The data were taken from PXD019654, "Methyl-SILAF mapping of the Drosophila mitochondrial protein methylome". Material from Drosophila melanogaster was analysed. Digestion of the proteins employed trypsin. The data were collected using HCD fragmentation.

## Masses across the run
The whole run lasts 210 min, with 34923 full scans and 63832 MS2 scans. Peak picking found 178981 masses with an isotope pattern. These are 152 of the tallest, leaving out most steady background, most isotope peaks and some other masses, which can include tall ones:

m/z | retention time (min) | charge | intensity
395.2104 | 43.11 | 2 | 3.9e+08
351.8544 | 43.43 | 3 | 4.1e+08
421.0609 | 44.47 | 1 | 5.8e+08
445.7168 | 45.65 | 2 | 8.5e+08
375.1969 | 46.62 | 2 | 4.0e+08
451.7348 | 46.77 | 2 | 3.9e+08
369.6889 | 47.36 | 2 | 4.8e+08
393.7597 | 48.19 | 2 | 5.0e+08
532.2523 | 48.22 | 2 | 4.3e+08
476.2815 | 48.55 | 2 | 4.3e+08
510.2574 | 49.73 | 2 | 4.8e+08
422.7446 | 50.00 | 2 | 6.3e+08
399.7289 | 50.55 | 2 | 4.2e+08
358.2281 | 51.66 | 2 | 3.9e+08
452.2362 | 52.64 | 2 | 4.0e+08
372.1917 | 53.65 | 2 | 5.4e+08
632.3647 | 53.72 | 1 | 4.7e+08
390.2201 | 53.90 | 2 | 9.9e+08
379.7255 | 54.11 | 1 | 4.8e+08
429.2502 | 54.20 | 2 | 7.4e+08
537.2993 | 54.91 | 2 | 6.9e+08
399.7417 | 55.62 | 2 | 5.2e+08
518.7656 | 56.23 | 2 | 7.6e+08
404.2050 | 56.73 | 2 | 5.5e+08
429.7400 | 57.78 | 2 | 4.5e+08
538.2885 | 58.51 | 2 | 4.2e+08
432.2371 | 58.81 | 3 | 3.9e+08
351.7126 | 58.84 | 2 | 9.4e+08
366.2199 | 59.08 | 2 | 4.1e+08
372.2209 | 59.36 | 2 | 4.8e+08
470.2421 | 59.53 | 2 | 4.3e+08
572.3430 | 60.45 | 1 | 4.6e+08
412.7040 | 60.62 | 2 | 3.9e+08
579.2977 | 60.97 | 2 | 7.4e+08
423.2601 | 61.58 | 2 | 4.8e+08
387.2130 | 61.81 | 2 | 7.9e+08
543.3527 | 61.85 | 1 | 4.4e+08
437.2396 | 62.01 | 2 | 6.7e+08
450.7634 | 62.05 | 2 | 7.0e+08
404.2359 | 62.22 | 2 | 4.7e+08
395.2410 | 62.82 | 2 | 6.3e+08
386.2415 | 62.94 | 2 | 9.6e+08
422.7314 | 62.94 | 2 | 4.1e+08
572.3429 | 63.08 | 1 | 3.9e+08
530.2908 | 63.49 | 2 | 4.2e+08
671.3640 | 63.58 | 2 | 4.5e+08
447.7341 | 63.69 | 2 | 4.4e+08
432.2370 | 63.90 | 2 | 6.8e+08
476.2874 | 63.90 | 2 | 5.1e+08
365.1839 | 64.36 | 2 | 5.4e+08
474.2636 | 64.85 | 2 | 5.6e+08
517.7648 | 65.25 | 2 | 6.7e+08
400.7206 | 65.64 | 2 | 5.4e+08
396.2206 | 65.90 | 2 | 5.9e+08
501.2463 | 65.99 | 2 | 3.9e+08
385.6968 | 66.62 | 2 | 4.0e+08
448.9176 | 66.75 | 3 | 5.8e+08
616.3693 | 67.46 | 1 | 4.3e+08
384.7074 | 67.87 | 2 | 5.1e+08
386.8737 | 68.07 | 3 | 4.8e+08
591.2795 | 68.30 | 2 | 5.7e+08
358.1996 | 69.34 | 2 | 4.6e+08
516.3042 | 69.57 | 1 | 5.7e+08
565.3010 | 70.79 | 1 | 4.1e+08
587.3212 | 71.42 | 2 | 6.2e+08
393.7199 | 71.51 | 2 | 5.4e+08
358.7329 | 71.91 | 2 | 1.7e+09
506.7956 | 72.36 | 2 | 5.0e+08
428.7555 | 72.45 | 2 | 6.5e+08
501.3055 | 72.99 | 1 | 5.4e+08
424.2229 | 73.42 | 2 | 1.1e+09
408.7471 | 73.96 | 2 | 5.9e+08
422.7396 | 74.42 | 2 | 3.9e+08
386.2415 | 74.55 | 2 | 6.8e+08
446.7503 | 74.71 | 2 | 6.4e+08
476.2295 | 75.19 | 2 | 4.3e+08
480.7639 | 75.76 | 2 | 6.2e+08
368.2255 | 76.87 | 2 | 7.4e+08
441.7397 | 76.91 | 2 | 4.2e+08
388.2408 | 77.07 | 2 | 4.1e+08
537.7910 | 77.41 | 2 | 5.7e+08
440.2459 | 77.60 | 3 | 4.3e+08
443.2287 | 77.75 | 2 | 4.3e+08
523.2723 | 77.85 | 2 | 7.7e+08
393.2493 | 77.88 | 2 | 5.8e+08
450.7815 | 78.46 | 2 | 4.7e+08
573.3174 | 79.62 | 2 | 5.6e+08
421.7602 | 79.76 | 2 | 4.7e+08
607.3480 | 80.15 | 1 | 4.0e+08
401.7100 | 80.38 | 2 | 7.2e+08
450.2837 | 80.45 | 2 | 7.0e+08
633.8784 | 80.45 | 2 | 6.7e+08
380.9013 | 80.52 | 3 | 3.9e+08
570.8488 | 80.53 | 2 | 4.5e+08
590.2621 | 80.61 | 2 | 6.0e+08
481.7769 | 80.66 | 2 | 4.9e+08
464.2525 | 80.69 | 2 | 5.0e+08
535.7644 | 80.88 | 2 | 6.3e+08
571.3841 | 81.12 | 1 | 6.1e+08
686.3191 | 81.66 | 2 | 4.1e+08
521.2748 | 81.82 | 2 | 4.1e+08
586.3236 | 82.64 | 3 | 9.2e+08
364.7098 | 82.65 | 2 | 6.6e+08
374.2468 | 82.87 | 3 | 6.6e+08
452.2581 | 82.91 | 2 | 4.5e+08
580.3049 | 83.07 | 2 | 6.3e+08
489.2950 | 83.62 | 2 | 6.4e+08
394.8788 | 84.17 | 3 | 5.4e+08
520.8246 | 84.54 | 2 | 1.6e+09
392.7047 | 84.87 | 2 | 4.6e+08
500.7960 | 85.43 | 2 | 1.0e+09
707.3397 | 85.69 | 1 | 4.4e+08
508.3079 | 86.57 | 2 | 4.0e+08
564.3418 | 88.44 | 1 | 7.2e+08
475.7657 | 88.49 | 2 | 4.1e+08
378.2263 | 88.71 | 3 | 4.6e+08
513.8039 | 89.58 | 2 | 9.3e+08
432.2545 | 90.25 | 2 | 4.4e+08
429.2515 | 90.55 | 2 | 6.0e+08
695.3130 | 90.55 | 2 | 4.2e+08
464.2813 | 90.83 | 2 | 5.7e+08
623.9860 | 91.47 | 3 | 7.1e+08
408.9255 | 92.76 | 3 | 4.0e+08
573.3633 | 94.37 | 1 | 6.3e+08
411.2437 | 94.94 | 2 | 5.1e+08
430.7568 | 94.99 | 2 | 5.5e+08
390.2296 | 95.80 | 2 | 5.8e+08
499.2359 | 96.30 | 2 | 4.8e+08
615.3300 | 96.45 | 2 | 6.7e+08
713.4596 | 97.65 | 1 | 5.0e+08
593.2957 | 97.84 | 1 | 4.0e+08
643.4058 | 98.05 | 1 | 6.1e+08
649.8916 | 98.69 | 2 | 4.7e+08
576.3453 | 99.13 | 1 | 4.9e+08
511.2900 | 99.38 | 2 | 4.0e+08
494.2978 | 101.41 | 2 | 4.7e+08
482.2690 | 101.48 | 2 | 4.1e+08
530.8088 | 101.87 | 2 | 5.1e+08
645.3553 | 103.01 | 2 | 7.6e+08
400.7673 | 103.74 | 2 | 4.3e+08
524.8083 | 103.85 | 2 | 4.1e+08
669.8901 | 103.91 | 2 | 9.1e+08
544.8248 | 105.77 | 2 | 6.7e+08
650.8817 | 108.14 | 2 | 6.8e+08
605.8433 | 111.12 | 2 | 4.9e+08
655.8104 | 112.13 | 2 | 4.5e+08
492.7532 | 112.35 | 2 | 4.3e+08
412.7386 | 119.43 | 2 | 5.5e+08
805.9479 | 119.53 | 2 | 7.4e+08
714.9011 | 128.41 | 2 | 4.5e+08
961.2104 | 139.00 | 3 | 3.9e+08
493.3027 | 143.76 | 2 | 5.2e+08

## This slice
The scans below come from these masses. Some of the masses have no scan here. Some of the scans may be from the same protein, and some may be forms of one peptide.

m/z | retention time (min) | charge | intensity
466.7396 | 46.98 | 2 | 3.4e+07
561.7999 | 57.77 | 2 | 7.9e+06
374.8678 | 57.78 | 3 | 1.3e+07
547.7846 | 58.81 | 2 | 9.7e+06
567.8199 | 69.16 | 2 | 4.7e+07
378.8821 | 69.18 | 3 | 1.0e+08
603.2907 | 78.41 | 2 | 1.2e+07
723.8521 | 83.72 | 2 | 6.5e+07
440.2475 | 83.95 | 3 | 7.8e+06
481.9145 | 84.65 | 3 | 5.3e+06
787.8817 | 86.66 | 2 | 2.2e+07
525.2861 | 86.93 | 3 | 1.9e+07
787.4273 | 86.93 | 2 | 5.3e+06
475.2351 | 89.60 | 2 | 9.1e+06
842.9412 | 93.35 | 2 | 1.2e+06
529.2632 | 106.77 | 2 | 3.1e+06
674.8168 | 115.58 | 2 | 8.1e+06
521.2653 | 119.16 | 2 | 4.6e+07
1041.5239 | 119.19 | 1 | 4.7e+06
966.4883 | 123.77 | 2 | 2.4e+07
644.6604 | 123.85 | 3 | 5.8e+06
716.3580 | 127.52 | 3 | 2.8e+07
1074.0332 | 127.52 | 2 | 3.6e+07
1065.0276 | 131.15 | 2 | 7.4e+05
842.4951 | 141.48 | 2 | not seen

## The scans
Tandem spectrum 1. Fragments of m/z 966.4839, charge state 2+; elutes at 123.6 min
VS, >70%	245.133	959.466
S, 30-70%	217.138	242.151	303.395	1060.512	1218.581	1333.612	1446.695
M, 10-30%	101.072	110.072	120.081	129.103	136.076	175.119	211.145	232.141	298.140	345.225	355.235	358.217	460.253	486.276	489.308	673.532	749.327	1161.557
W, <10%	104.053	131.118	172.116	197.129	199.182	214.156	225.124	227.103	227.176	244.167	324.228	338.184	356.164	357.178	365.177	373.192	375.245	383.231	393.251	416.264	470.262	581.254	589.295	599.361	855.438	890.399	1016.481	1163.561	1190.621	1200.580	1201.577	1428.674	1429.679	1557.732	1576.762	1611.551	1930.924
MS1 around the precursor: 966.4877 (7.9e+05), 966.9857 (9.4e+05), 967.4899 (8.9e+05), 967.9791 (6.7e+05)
Top candidate: MLLQLDGTTPIC[Carbamidomethyl]EDIGR
Confidence: high, 99%
Source protein: Mitochondrial-processing peptidase subunit beta (UQCR-C1, Q9VFF0)
Annotated peaks:
101.07 immonium Q
104.05 immonium M
175.12 y1
199.18 internal LL-28
211.15 internal PI
214.16 internal LQ-28
217.14 a2
227.18 internal LL
232.14 y2
242.15 internal LQ
245.13 b2
345.23 y3
355.24 internal LLQ
357.18 internal QLD
358.22 b3
460.25 y4
470.26 internal LQLD
486.28 b4
589.30 y5
599.36 b5
749.33 y6
855.44 b8-17
959.47 y8
1060.51 y9
1161.56 y10
1200.58 y11-18
1201.58 y11-18 M+1
1218.58 y11
1333.61 y12
1428.67 y13-18
1429.68 y13-17
1446.70 y13
1557.73 y14-17

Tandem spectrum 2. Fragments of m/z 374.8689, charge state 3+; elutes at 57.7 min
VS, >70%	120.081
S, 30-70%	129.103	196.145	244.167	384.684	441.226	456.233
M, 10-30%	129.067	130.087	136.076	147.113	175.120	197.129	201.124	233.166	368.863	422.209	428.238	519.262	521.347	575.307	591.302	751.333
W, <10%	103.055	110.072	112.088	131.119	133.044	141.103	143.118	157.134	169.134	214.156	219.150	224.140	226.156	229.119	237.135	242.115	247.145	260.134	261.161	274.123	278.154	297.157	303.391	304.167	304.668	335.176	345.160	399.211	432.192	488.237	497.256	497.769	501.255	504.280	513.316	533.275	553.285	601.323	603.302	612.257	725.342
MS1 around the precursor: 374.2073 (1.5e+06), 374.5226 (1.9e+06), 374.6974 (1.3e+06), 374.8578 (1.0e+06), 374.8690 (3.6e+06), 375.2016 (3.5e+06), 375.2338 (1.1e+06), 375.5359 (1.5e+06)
Top candidate: QILC[Carbamidomethyl]YNRR
Confidence: high, 99%
Source protein: Mitochondrial-processing peptidase subunit beta (UQCR-C1, Q9VFF0)
Annotated peaks:
112.09 immonium R-17
133.04 immonium C(cam)
136.08 immonium Y
175.12 y1
214.16 a2
224.14 b2-18
304.67 y4^2
368.86 precursor-18^3
384.68 y5^2
428.24 y3-17
441.23 y6^2
497.26 b4-18
497.77 y7^2
591.30 y4-17
751.33 y5-17

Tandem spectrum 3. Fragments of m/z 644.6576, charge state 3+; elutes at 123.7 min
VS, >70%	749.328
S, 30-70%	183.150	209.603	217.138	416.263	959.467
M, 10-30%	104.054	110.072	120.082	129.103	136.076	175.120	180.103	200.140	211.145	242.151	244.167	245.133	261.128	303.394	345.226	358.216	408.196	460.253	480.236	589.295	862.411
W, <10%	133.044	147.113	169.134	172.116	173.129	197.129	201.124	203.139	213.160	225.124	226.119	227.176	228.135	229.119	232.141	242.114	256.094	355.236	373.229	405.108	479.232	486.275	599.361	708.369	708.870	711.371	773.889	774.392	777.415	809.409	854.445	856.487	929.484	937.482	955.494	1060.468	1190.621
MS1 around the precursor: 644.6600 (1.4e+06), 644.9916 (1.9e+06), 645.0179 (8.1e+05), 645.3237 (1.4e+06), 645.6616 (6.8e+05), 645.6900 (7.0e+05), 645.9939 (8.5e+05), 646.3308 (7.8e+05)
The same neutral mass as scan 1, at another charge and at about the same time. The peaks in common include that scan's b5, y1, y2, y3, y4, y5, y6 and y8.
Top candidate: MLLQLDGTTPIC[Carbamidomethyl]EDIGR
Confidence: high, 99%
Source protein: Mitochondrial-processing peptidase subunit beta (UQCR-C1, Q9VFF0)
Annotated peaks:
104.05 immonium M
133.04 immonium C(cam)
175.12 y1
183.15 internal PI-28
201.12 internal LD-28
211.15 internal PI
217.14 a2
227.18 internal LL
229.12 internal LD
232.14 y2
242.15 internal LQ
245.13 b2
345.23 y3
355.24 internal LLQ
358.22 b3
405.11 internal C[Carbamidomethyl]ED
460.25 y4
480.24 y8^2
486.28 b4
589.30 y5
599.36 b5
749.33 y6
854.45 b8-18
862.41 y7
955.49 b9-18
959.47 y8

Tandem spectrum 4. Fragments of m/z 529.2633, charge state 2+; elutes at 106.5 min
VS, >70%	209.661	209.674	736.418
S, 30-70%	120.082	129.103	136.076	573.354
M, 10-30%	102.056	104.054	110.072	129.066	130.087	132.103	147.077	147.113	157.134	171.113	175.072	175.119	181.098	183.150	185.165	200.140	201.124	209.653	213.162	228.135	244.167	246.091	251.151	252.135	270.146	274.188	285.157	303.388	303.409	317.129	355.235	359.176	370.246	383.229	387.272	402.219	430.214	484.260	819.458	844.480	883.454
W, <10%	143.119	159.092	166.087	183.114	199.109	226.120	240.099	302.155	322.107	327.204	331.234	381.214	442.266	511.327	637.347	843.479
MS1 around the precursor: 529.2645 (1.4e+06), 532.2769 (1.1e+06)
Top candidate: SSM[Oxidation]YWLRV
Confidence: high, 99%
Source protein: Mitochondrial-processing peptidase subunit beta (UQCR-C1, Q9VFF0)
Annotated peaks:
104.05 immonium M
136.08 immonium Y
147.08 a2
159.09 immonium W
175.07 b2
274.19 y2
322.11 b3
370.25 y3-17
387.27 y3
573.35 y4
736.42 y5
819.46 y6-64
883.45 y6

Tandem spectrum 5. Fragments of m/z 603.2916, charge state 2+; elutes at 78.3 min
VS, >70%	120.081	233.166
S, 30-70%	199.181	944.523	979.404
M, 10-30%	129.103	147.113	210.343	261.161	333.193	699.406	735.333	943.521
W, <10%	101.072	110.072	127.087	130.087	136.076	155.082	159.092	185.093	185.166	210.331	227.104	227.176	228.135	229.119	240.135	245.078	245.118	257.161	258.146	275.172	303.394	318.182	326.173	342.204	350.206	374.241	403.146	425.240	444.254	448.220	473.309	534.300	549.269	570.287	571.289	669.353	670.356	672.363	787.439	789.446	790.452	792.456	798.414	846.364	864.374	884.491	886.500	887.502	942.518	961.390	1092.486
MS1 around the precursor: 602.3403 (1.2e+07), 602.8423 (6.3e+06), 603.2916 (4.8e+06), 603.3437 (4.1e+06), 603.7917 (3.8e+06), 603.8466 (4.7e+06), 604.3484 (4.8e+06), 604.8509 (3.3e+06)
Top candidate: ILDM[Oxidation]C[Carbamidomethyl]AAPGNK
Confidence: medium, 75%
Source protein: RH33950p (CG11109, Q6NNV8), if the peptide is right
Annotated peaks:
129.10 y1-18
130.09 y1-17
147.11 y1
199.18 a2
227.18 b2
240.14 internal AAP
318.18 y3
342.20 b3
425.24 b4-64
571.29 precursor-64^2
864.37 y8
961.39 y9-18
979.40 y9
1092.49 y10

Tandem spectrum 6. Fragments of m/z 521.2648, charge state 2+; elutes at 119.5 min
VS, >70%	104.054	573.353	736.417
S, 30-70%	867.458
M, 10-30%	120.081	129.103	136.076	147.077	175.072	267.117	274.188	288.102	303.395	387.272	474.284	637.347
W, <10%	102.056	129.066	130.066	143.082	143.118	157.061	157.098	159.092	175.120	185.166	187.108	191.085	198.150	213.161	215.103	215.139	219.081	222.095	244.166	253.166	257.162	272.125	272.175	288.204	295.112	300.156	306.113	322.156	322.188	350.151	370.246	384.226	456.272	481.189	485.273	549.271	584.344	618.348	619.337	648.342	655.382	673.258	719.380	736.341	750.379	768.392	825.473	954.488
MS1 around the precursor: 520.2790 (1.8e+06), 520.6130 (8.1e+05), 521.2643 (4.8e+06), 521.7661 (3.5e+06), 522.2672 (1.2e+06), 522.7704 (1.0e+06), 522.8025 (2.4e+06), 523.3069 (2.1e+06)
Compared with scan 4, this peptide measures about 16.00 Da lighter. The peaks in common include scan 4's b2, y2, y3, y4 and y5. Shifted by that mass: that scan's b3 to 306.11, y6 to 867.46.
Top candidate: SSMYWLRV
Confidence: high, 99%
Source protein: Mitochondrial-processing peptidase subunit beta (UQCR-C1, Q9VFF0)
Annotated peaks:
104.05 immonium M
136.08 immonium Y
147.08 a2
157.06 b2-18
159.09 immonium W
175.07 b2
191.09 internal SM-28
219.08 internal SM
257.16 y2-17
267.12 internal MY-28
274.19 y2
288.10 b3-18
295.11 internal MY
306.11 b3
322.16 internal YW-28
350.15 internal YW
370.25 y3-17
387.27 y3
456.27 internal WLR
481.19 internal MYW
573.35 y4
619.34 internal YWLR
736.42 y5
867.46 y6
954.49 y7

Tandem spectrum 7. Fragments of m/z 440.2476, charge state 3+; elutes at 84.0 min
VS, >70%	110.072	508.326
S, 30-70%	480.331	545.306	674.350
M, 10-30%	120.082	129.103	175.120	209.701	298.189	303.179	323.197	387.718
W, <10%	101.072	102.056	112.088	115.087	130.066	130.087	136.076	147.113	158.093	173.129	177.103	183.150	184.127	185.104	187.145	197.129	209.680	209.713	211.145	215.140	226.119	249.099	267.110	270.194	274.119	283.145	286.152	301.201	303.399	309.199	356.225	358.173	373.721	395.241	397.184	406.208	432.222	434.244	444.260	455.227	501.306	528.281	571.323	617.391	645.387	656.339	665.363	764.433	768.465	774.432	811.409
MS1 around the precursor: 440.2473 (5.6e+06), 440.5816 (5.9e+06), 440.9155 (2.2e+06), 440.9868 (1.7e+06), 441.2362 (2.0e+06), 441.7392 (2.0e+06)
Top candidate: [Formyl]-RIPLHELEQR
Confidence: fairly high, 85%
Source protein: Mitochondrial-processing peptidase subunit beta (UQCR-C1, Q9VFF0)
Annotated peaks:
101.07 immonium Q
102.06 immonium E
110.07 immonium H
112.09 immonium R-17
158.09 y1-17
175.12 y1
183.15 internal IP-28
185.10 b1
211.15 internal IP
249.10 internal HE-18
267.11 internal HE
270.19 a2
286.15 y2-17
298.19 b2
303.18 y2
323.20 b5^2
387.72 b6^2
395.24 b3
406.21 y6^2
432.22 y3
434.24 precursor-18^3
444.26 b7^2
480.33 a4
508.33 b4
528.28 y4-17
545.31 y4
617.39 a5
645.39 b5
656.34 y5-18
674.35 y5
774.43 b6
811.41 y6

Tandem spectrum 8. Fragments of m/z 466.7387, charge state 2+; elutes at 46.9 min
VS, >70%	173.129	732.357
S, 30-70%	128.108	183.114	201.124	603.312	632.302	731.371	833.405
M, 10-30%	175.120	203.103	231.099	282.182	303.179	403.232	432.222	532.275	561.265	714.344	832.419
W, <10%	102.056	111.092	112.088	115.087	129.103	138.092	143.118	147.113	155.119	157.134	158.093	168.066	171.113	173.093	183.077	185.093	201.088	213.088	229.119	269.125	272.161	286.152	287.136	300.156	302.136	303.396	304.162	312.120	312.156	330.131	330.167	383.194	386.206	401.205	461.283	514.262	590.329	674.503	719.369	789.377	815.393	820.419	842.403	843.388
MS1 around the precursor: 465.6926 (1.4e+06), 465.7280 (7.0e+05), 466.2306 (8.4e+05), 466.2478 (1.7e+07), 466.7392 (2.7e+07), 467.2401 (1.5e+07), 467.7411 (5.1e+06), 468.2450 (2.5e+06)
Top candidate: VTEAEVER
Confidence: high, 99%
Source protein: Mitochondrial-processing peptidase subunit beta (UQCR-C1, Q9VFF0)
Annotated peaks:
102.06 immonium E
112.09 immonium R-17
158.09 y1-17
173.09 internal EA-28
173.13 a2
175.12 y1
183.08 internal EA-18
183.11 b2-18
201.09 internal EA
201.12 b2
203.10 internal TE-28
213.09 internal TE-18
229.12 internal EV
231.10 internal TE
286.15 y2-18
287.14 y2-17
300.16 internal AEV
302.14 internal TEA
304.16 y2
312.12 internal EAE-18
312.16 b3-18
330.13 internal EAE
330.17 b3
383.19 b4-18
386.21 y3-17
401.21 b4
403.23 y3
514.26 y4-18
532.28 y4
603.31 y5
714.34 y6-18
732.36 y6
815.39 y7-18
833.41 y7

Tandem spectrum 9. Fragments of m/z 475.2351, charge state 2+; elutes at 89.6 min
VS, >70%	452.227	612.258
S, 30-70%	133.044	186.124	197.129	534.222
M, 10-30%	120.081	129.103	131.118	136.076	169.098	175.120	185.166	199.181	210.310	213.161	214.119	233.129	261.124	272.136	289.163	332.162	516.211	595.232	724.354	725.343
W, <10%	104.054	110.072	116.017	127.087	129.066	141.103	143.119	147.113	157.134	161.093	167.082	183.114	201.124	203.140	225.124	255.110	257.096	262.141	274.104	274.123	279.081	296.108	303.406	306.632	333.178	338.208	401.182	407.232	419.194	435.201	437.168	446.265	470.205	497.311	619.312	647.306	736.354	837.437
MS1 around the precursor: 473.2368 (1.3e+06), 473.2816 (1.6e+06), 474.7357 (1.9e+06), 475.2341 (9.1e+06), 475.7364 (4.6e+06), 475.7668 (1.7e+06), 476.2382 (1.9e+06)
Top candidate: [Gln->pyro-Glu]-QILC[Carbamidomethyl]YNR
Confidence: high, 98%
Source protein: Mitochondrial-processing peptidase subunit beta (UQCR-C1, Q9VFF0)
Annotated peaks:
133.04 immonium C(cam)
136.08 immonium Y
175.12 y1
197.13 a2
225.12 b2
272.14 y2-17
289.16 y2
306.63 y4^2
338.21 b3
435.20 y3-17
452.23 y3
595.23 y4-17
612.26 y4
725.34 y5

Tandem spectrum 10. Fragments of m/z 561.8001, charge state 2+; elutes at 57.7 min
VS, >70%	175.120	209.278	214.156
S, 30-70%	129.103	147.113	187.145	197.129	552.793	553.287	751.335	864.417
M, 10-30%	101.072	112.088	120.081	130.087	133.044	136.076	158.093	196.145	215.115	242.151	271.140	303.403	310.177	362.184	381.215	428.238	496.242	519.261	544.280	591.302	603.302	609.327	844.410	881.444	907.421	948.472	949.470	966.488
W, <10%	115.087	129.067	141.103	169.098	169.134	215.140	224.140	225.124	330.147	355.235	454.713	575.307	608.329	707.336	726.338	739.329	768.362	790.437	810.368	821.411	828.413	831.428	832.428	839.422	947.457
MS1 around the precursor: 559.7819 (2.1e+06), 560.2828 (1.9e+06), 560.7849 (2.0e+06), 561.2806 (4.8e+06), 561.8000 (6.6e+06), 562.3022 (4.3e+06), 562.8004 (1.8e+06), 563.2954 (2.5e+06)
Top candidate: QILC[Carbamidomethyl]YNRR
Confidence: fairly high, 95%
Source protein: Mitochondrial-processing peptidase subunit beta (UQCR-C1, Q9VFF0)
Annotated peaks:
101.07 a1
112.09 immonium R-17
133.04 immonium C(cam)
136.08 immonium Y
158.09 y1-17
175.12 y1
214.16 a2
224.14 b2-18
225.12 b2-17
242.15 b2
355.24 b3
428.24 y3-17
552.79 precursor-18^2
553.29 precursor-17^2
591.30 y4-17
608.33 y4
751.34 y5-17
768.36 y5
864.42 y6-17
881.44 y6
948.47 b7
949.47 b7 M+1

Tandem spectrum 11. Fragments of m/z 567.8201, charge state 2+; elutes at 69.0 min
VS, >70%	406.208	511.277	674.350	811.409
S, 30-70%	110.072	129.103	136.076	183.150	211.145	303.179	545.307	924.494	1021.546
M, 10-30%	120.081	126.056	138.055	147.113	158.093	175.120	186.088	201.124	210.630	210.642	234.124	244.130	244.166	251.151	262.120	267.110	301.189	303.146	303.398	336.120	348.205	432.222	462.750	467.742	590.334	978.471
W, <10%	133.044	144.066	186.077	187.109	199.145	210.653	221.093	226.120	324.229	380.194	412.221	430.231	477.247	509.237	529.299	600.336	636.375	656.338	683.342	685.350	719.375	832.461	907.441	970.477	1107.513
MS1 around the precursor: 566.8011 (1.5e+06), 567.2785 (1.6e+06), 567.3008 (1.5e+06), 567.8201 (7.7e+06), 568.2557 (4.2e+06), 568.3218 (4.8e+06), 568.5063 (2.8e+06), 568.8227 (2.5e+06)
Against scan 7, the neutral mass is about 184.10 Da lighter. Recurring here: that scan's y1, y2, y3, y4, y5, y6 and y6^2. Moved by the same mass: scan 7's b3 to 211.15 (b2 here), b4 to 324.23 (b3 here), b6 to 590.33 (b5 here).
Top candidate: IPLHELEQR
Confidence: high, 99%
Source protein: Mitochondrial-processing peptidase subunit beta (UQCR-C1, Q9VFF0)
Annotated peaks:
110.07 immonium H
158.09 y1-17
175.12 y1
183.15 a2
211.15 b2
251.15 internal LH
267.11 internal HE
303.18 y2
324.23 b3
348.21 internal PLH
380.19 internal LHE
406.21 y6^2
432.22 y3
462.75 y7^2
477.25 internal PLHE
509.24 internal HELE
511.28 y8^2
545.31 y4
590.33 b5
656.34 y5-18
674.35 y5
719.38 internal PLHELE
811.41 y6
832.46 b7
924.49 y7
1021.55 y8

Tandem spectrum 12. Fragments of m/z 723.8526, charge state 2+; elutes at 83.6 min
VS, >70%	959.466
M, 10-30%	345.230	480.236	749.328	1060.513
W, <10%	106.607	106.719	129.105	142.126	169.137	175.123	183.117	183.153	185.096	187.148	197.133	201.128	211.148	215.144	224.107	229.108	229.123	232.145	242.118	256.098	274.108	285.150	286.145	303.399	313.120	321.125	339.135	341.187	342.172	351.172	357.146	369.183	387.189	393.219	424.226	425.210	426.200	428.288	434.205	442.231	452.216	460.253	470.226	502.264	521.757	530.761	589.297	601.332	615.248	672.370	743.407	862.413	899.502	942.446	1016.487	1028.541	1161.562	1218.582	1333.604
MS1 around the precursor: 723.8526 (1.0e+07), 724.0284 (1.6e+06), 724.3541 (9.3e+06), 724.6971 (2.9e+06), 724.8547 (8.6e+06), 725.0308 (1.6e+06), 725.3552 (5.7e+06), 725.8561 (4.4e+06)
Against scan 3, the neutral mass is about 485.26 Da lighter. Shared peaks include scan 3's y3, y4, y5, y6, y7, y8 and y8^2.
Top candidate: LDGTTPIC[Carbamidomethyl]EDIGR
Confidence: high, 99%
Source protein: Mitochondrial-processing peptidase subunit beta (UQCR-C1, Q9VFF0)
Annotated peaks:
345.23 y3
369.18 b4-18
387.19 b4
460.25 y4
470.23 b5-18
480.24 y8^2
521.76 y9-18^2
530.76 y9^2
589.30 y5
615.25 internal PIC[Carbamidomethyl]ED
749.33 y6
862.41 y7
942.45 y8-17
959.47 y8
1060.51 y9
1161.56 y10
1218.58 y11
1333.60 y12

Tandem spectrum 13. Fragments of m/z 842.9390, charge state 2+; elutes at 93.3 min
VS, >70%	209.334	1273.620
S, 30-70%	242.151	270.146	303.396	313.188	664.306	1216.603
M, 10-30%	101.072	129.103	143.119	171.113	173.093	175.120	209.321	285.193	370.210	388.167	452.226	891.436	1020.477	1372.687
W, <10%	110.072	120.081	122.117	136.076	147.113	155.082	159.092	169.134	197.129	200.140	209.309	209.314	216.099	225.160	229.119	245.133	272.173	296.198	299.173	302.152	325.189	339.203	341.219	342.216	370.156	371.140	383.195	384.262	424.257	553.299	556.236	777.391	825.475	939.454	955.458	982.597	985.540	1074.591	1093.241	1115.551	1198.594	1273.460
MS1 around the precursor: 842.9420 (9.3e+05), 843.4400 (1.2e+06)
Top candidate: AVAAVGPVENLPDYNR
Confidence: high, 99%
Source protein: Mitochondrial-processing peptidase subunit beta (UQCR-C1, Q9VFF0)
Annotated peaks:
136.08 immonium Y
143.12 a2
155.08 internal GP
169.13 internal PV-28
171.11 b2
175.12 y1
197.13 internal PV
229.12 internal VE
242.15 b3
285.19 a4
299.17 internal AAVG
313.19 b4
325.19 internal NLP
341.22 internal VAAV
383.20 internal GPVE
452.23 y3
553.30 internal PVENL
664.31 y5
777.39 y6
891.44 y7
1020.48 y8
1198.59 y10-18
1216.60 y10
1273.62 y11
1372.69 y12

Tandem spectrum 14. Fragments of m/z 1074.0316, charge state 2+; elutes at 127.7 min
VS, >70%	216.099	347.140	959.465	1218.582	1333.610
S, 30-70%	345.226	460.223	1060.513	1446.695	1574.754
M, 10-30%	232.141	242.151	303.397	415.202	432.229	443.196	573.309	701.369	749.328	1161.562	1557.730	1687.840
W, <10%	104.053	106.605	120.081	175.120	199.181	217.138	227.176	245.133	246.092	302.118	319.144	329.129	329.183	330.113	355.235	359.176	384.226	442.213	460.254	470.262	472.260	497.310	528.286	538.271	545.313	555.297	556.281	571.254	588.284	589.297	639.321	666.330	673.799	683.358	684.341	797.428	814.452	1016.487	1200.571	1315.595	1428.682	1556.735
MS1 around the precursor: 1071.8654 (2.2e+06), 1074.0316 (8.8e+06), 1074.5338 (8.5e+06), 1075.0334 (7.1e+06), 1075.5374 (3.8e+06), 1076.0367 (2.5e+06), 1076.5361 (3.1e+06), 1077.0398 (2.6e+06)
Compared with scan 1, the neutral mass is about 215.10 Da heavier. Shared peaks include that scan's y5, y6, y8, y9, y10, y11, y12 and y13. Moved by the same mass: scan 1's b2 to 460.22 (b4 here), b3 to 573.31 (b5 here), b4 to 701.37 (b6 here), b5 to 814.45 (b7 here).
Top candidate: TNMLLQLDGTTPIC[Carbamidomethyl]EDIGR
Confidence: high, 99%
Source protein: Mitochondrial-processing peptidase subunit beta (UQCR-C1, Q9VFF0)
Annotated peaks:
104.05 immonium M
175.12 y1
199.18 internal LL-28
216.10 b2
217.14 internal ML-28
227.18 internal LL
232.14 y2
242.15 internal LQ
245.13 internal ML
246.09 internal NM
319.14 a3
329.13 b3-18
330.11 b3-17
345.23 y3
347.14 b3
355.24 internal LLQ
359.18 internal NML
432.23 a4
442.21 b4-18
443.20 b4-17
460.22 b4
460.25 y4
470.26 internal LQLD
472.26 internal NMLL
545.31 a5
555.30 b5-18
556.28 b5-17
573.31 b5
589.30 y5
683.36 b6-18
684.34 b6-17
701.37 b6
749.33 y6
797.43 b7-17
814.45 b7
959.47 y8
1060.51 y9
1161.56 y10
1200.57 y11-18
1218.58 y11
1315.60 y12-18
1333.61 y12
1428.68 y13-18
1446.70 y13
1556.74 y14-18
1557.73 y14-17
1574.75 y14
1687.84 y15

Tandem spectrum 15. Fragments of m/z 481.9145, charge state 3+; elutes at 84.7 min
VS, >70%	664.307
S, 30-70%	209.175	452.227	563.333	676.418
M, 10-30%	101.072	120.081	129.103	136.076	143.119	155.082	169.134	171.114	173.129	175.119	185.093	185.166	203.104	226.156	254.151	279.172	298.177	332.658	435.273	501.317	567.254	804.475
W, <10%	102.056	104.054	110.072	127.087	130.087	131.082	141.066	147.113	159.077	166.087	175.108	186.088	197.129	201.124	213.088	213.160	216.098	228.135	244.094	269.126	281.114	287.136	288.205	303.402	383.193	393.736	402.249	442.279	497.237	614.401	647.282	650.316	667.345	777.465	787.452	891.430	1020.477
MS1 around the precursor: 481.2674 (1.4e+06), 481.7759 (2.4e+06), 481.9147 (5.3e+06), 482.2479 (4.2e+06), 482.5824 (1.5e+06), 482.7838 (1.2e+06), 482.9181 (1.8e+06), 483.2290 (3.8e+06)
Relative to scan 13, the neutral mass is about 241.14 Da lighter. Recurring here: scan 13's b2, y1, y3, y5, y7 and y8.
Top candidate: AVGPVENLPDYNR
Confidence: high, 99%
Source protein: Mitochondrial-processing peptidase subunit beta (UQCR-C1, Q9VFF0)
Annotated peaks:
102.06 immonium E
136.08 immonium Y
143.12 a2
171.11 b2
175.12 y1
228.14 b3
254.15 internal VGP
332.66 y5^2
383.19 internal GPVE
452.23 y3
567.25 y4
647.28 y5-17
650.32 b7-17
664.31 y5
667.35 b7
891.43 y7
1020.48 y8

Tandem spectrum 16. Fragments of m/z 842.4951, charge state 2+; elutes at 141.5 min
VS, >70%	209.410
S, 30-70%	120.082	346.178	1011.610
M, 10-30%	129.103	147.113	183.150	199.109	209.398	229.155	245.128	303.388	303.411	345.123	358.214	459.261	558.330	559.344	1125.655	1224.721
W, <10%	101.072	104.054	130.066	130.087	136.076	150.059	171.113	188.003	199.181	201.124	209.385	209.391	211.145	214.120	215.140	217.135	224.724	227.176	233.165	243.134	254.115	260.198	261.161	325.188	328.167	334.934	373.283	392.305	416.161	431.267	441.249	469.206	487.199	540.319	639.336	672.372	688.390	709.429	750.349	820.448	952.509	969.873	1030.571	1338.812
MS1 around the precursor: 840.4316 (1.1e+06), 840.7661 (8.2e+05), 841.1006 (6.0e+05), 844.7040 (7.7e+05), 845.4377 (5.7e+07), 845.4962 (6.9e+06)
Top candidate: TPFLVNPLLEADILK via the M+1 peak
Confidence: high, 99%
Source protein: RH33950p (CG11109, Q6NNV8)
Annotated peaks:
120.08 immonium F
129.10 y1-18
130.09 y1-17
147.11 y1
171.11 a2
183.15 internal PL-28
199.11 b2
199.18 internal LL-28
211.15 internal PL
214.12 internal VN
215.14 internal LE-28
217.14 internal PF-28
227.18 internal LL
233.17 internal FL-28
243.13 internal LE
245.13 internal PF
260.20 y2
261.16 internal FL
325.19 internal NPL
328.17 b3-18
346.18 b3
358.21 internal PFL
373.28 y3
431.27 a4
441.25 b4-18
459.26 b4
540.32 b5-18
558.33 b5
559.34 y5
639.34 internal PLLEAD
672.37 b6
688.39 y6
1011.61 y9
1125.66 y10
1224.72 y11

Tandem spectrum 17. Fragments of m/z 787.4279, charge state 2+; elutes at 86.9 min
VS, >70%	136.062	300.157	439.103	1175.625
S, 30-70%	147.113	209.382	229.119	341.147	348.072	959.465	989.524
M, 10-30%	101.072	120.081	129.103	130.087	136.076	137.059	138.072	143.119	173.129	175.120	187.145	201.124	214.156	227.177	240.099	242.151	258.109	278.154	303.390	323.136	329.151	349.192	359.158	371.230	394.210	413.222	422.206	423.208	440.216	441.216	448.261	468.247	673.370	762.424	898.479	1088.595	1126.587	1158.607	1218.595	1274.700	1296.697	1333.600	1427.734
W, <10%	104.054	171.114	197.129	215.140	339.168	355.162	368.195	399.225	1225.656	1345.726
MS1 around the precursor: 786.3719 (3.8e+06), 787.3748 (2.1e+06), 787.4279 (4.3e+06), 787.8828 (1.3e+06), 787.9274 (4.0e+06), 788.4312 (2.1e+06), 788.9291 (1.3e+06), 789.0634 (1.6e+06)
Top candidate: IDAVSVGNVRDVAMK
Confidence: high, 99%
Source protein: Mitochondrial-processing peptidase subunit beta (UQCR-C1, Q9VFF0)
Annotated peaks:
104.05 immonium M
129.10 y1-18
130.09 y1-17
143.12 internal AV-28
147.11 y1
171.11 internal AV
201.12 a2
229.12 b2
278.15 y2
300.16 b3
349.19 y3
371.23 a4
399.23 b4
448.26 y4
468.25 b5-18
673.37 y13^2
989.52 y9
1088.60 y10
1126.59 b11
1158.61 y11-17
1175.63 y11
1225.66 b12
1274.70 y12
1296.70 b13
1345.73 y13
1427.73 b14

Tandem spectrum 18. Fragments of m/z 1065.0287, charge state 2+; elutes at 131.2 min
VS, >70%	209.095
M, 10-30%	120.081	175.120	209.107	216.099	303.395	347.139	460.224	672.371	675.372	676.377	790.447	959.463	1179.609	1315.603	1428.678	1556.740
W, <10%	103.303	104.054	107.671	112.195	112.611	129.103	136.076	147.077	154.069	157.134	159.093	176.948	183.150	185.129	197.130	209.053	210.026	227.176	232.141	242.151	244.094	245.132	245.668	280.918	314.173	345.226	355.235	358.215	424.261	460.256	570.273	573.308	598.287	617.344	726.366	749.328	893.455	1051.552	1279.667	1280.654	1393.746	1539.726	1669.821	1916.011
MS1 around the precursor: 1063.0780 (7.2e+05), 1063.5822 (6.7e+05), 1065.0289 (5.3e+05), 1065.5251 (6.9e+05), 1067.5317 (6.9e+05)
Relative to scan 14, this peptide measures about 18.01 Da lighter. Shared peaks include that scan's b4, b5, y1, y2, y3, y4, y6 and y8. Shifted by that mass: scan 14's y12 to 1315.60, y13 to 1428.68, y14 to 1556.74.
Top candidate: TNMLLQLD[Dehydrated]GTTPIC[Carbamidomethyl]EDIGR
Confidence: medium, 75%
Other candidates: TNMLLQLDGT[Dehydrated]TPIC[Carbamidomethyl]EDIGR, very low, 5%; TNMLLQLDGTT[Dehydrated]PIC[Carbamidomethyl]EDIGR, very low, 5%
Source protein: Mitochondrial-processing peptidase subunit beta (UQCR-C1, Q9VFF0)
Annotated peaks (best match):
104.05 immonium M
175.12 y1
216.10 b2
232.14 y2
345.23 y3
347.14 b3
355.24 internal LLQ
358.22 internal MLL
460.22 b4
460.26 y4
573.31 b5
749.33 y6
893.46 b8-18
959.46 y8
1315.60 y12
1428.68 y13
1539.73 y14-17
1556.74 y14

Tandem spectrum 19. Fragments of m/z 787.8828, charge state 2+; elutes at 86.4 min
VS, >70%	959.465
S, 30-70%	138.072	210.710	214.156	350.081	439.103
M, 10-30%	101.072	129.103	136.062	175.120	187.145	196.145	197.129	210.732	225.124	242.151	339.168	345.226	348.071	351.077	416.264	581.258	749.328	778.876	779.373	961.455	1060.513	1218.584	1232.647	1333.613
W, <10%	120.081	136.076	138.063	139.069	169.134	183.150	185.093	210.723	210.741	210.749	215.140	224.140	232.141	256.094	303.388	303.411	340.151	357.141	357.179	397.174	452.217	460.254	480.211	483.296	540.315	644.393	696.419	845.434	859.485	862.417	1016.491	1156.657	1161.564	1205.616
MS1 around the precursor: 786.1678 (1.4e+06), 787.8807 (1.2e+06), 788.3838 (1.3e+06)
Relative to scan 12, this peptide measures about 128.06 Da heavier. Shared peaks include that scan's y4, y6, y7, y8, y9, y10, y11 and y12.
Top candidate: QLDGTTPIC[Carbamidomethyl]EDIGR
Confidence: high, 99%
Source protein: Mitochondrial-processing peptidase subunit beta (UQCR-C1, Q9VFF0)
Annotated peaks:
101.07 a1
175.12 y1
214.16 a2
224.14 b2-18
225.12 b2-17
232.14 y2
242.15 b2
339.17 b3-18
340.15 b3-17
345.23 y3
357.18 b3
397.17 b4-17
460.25 y4
749.33 y6
778.88 precursor-18^2
779.37 precursor-17^2
862.42 y7
959.47 y8
1060.51 y9
1161.56 y10
1218.58 y11
1333.61 y12

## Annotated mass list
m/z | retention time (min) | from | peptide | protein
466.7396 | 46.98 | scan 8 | VTEAEVER | UQCR-C1
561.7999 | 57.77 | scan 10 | QILC[Carbamidomethyl]YNRR | UQCR-C1
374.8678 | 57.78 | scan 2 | QILC[Carbamidomethyl]YNRR | UQCR-C1
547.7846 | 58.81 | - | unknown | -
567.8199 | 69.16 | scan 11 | IPLHELEQR | UQCR-C1
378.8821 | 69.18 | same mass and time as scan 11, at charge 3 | IPLHELEQR | UQCR-C1
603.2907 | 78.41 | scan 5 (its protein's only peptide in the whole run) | ILDM[Oxidation]C[Carbamidomethyl]AAPGNK (uncertain) | RH33950p (Q6NNV8), if the peptide is right (rests on one peptide)
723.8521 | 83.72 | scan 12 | LDGTTPIC[Carbamidomethyl]EDIGR | UQCR-C1
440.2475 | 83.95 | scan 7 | [Formyl]-RIPLHELEQR | UQCR-C1
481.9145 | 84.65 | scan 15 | AVGPVENLPDYNR | UQCR-C1
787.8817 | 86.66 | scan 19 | QLDGTTPIC[Carbamidomethyl]EDIGR | UQCR-C1
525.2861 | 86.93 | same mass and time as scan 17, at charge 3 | IDAVSVGNVRDVAMK | UQCR-C1
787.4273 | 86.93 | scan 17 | IDAVSVGNVRDVAMK | UQCR-C1
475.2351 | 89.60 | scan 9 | [Gln->pyro-Glu]-QILC[Carbamidomethyl]YNR | UQCR-C1
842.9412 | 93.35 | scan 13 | AVAAVGPVENLPDYNR | UQCR-C1
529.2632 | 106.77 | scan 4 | SSM[Oxidation]YWLRV | UQCR-C1
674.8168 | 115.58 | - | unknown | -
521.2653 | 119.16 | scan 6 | SSMYWLRV | UQCR-C1
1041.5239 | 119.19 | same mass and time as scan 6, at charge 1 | SSMYWLRV | UQCR-C1
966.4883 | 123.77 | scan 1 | MLLQLDGTTPIC[Carbamidomethyl]EDIGR | UQCR-C1
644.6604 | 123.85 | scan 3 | MLLQLDGTTPIC[Carbamidomethyl]EDIGR | UQCR-C1
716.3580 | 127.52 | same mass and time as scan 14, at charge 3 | TNMLLQLDGTTPIC[Carbamidomethyl]EDIGR | UQCR-C1
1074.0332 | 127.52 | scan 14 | TNMLLQLDGTTPIC[Carbamidomethyl]EDIGR | UQCR-C1
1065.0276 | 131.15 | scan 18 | TNMLLQLD[Dehydrated]GTTPIC[Carbamidomethyl]EDIGR (site uncertain) | UQCR-C1
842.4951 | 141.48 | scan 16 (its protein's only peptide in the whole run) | TPFLVNPLLEADILK via the M+1 peak | RH33950p (Q6NNV8) (rests on one peptide)

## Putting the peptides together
- Scans 1, 2, 3, 4, 6, 7, 8, 9, 10, 11, 12, 13, 14, 15, 17, 18 and 19: 13 peptides of Mitochondrial-processing peptidase subunit beta (UQCR-C1, Q9VFF0). These scans cover residues 373-380, 387-437, 445-460 and 463-470 of its 470 residues.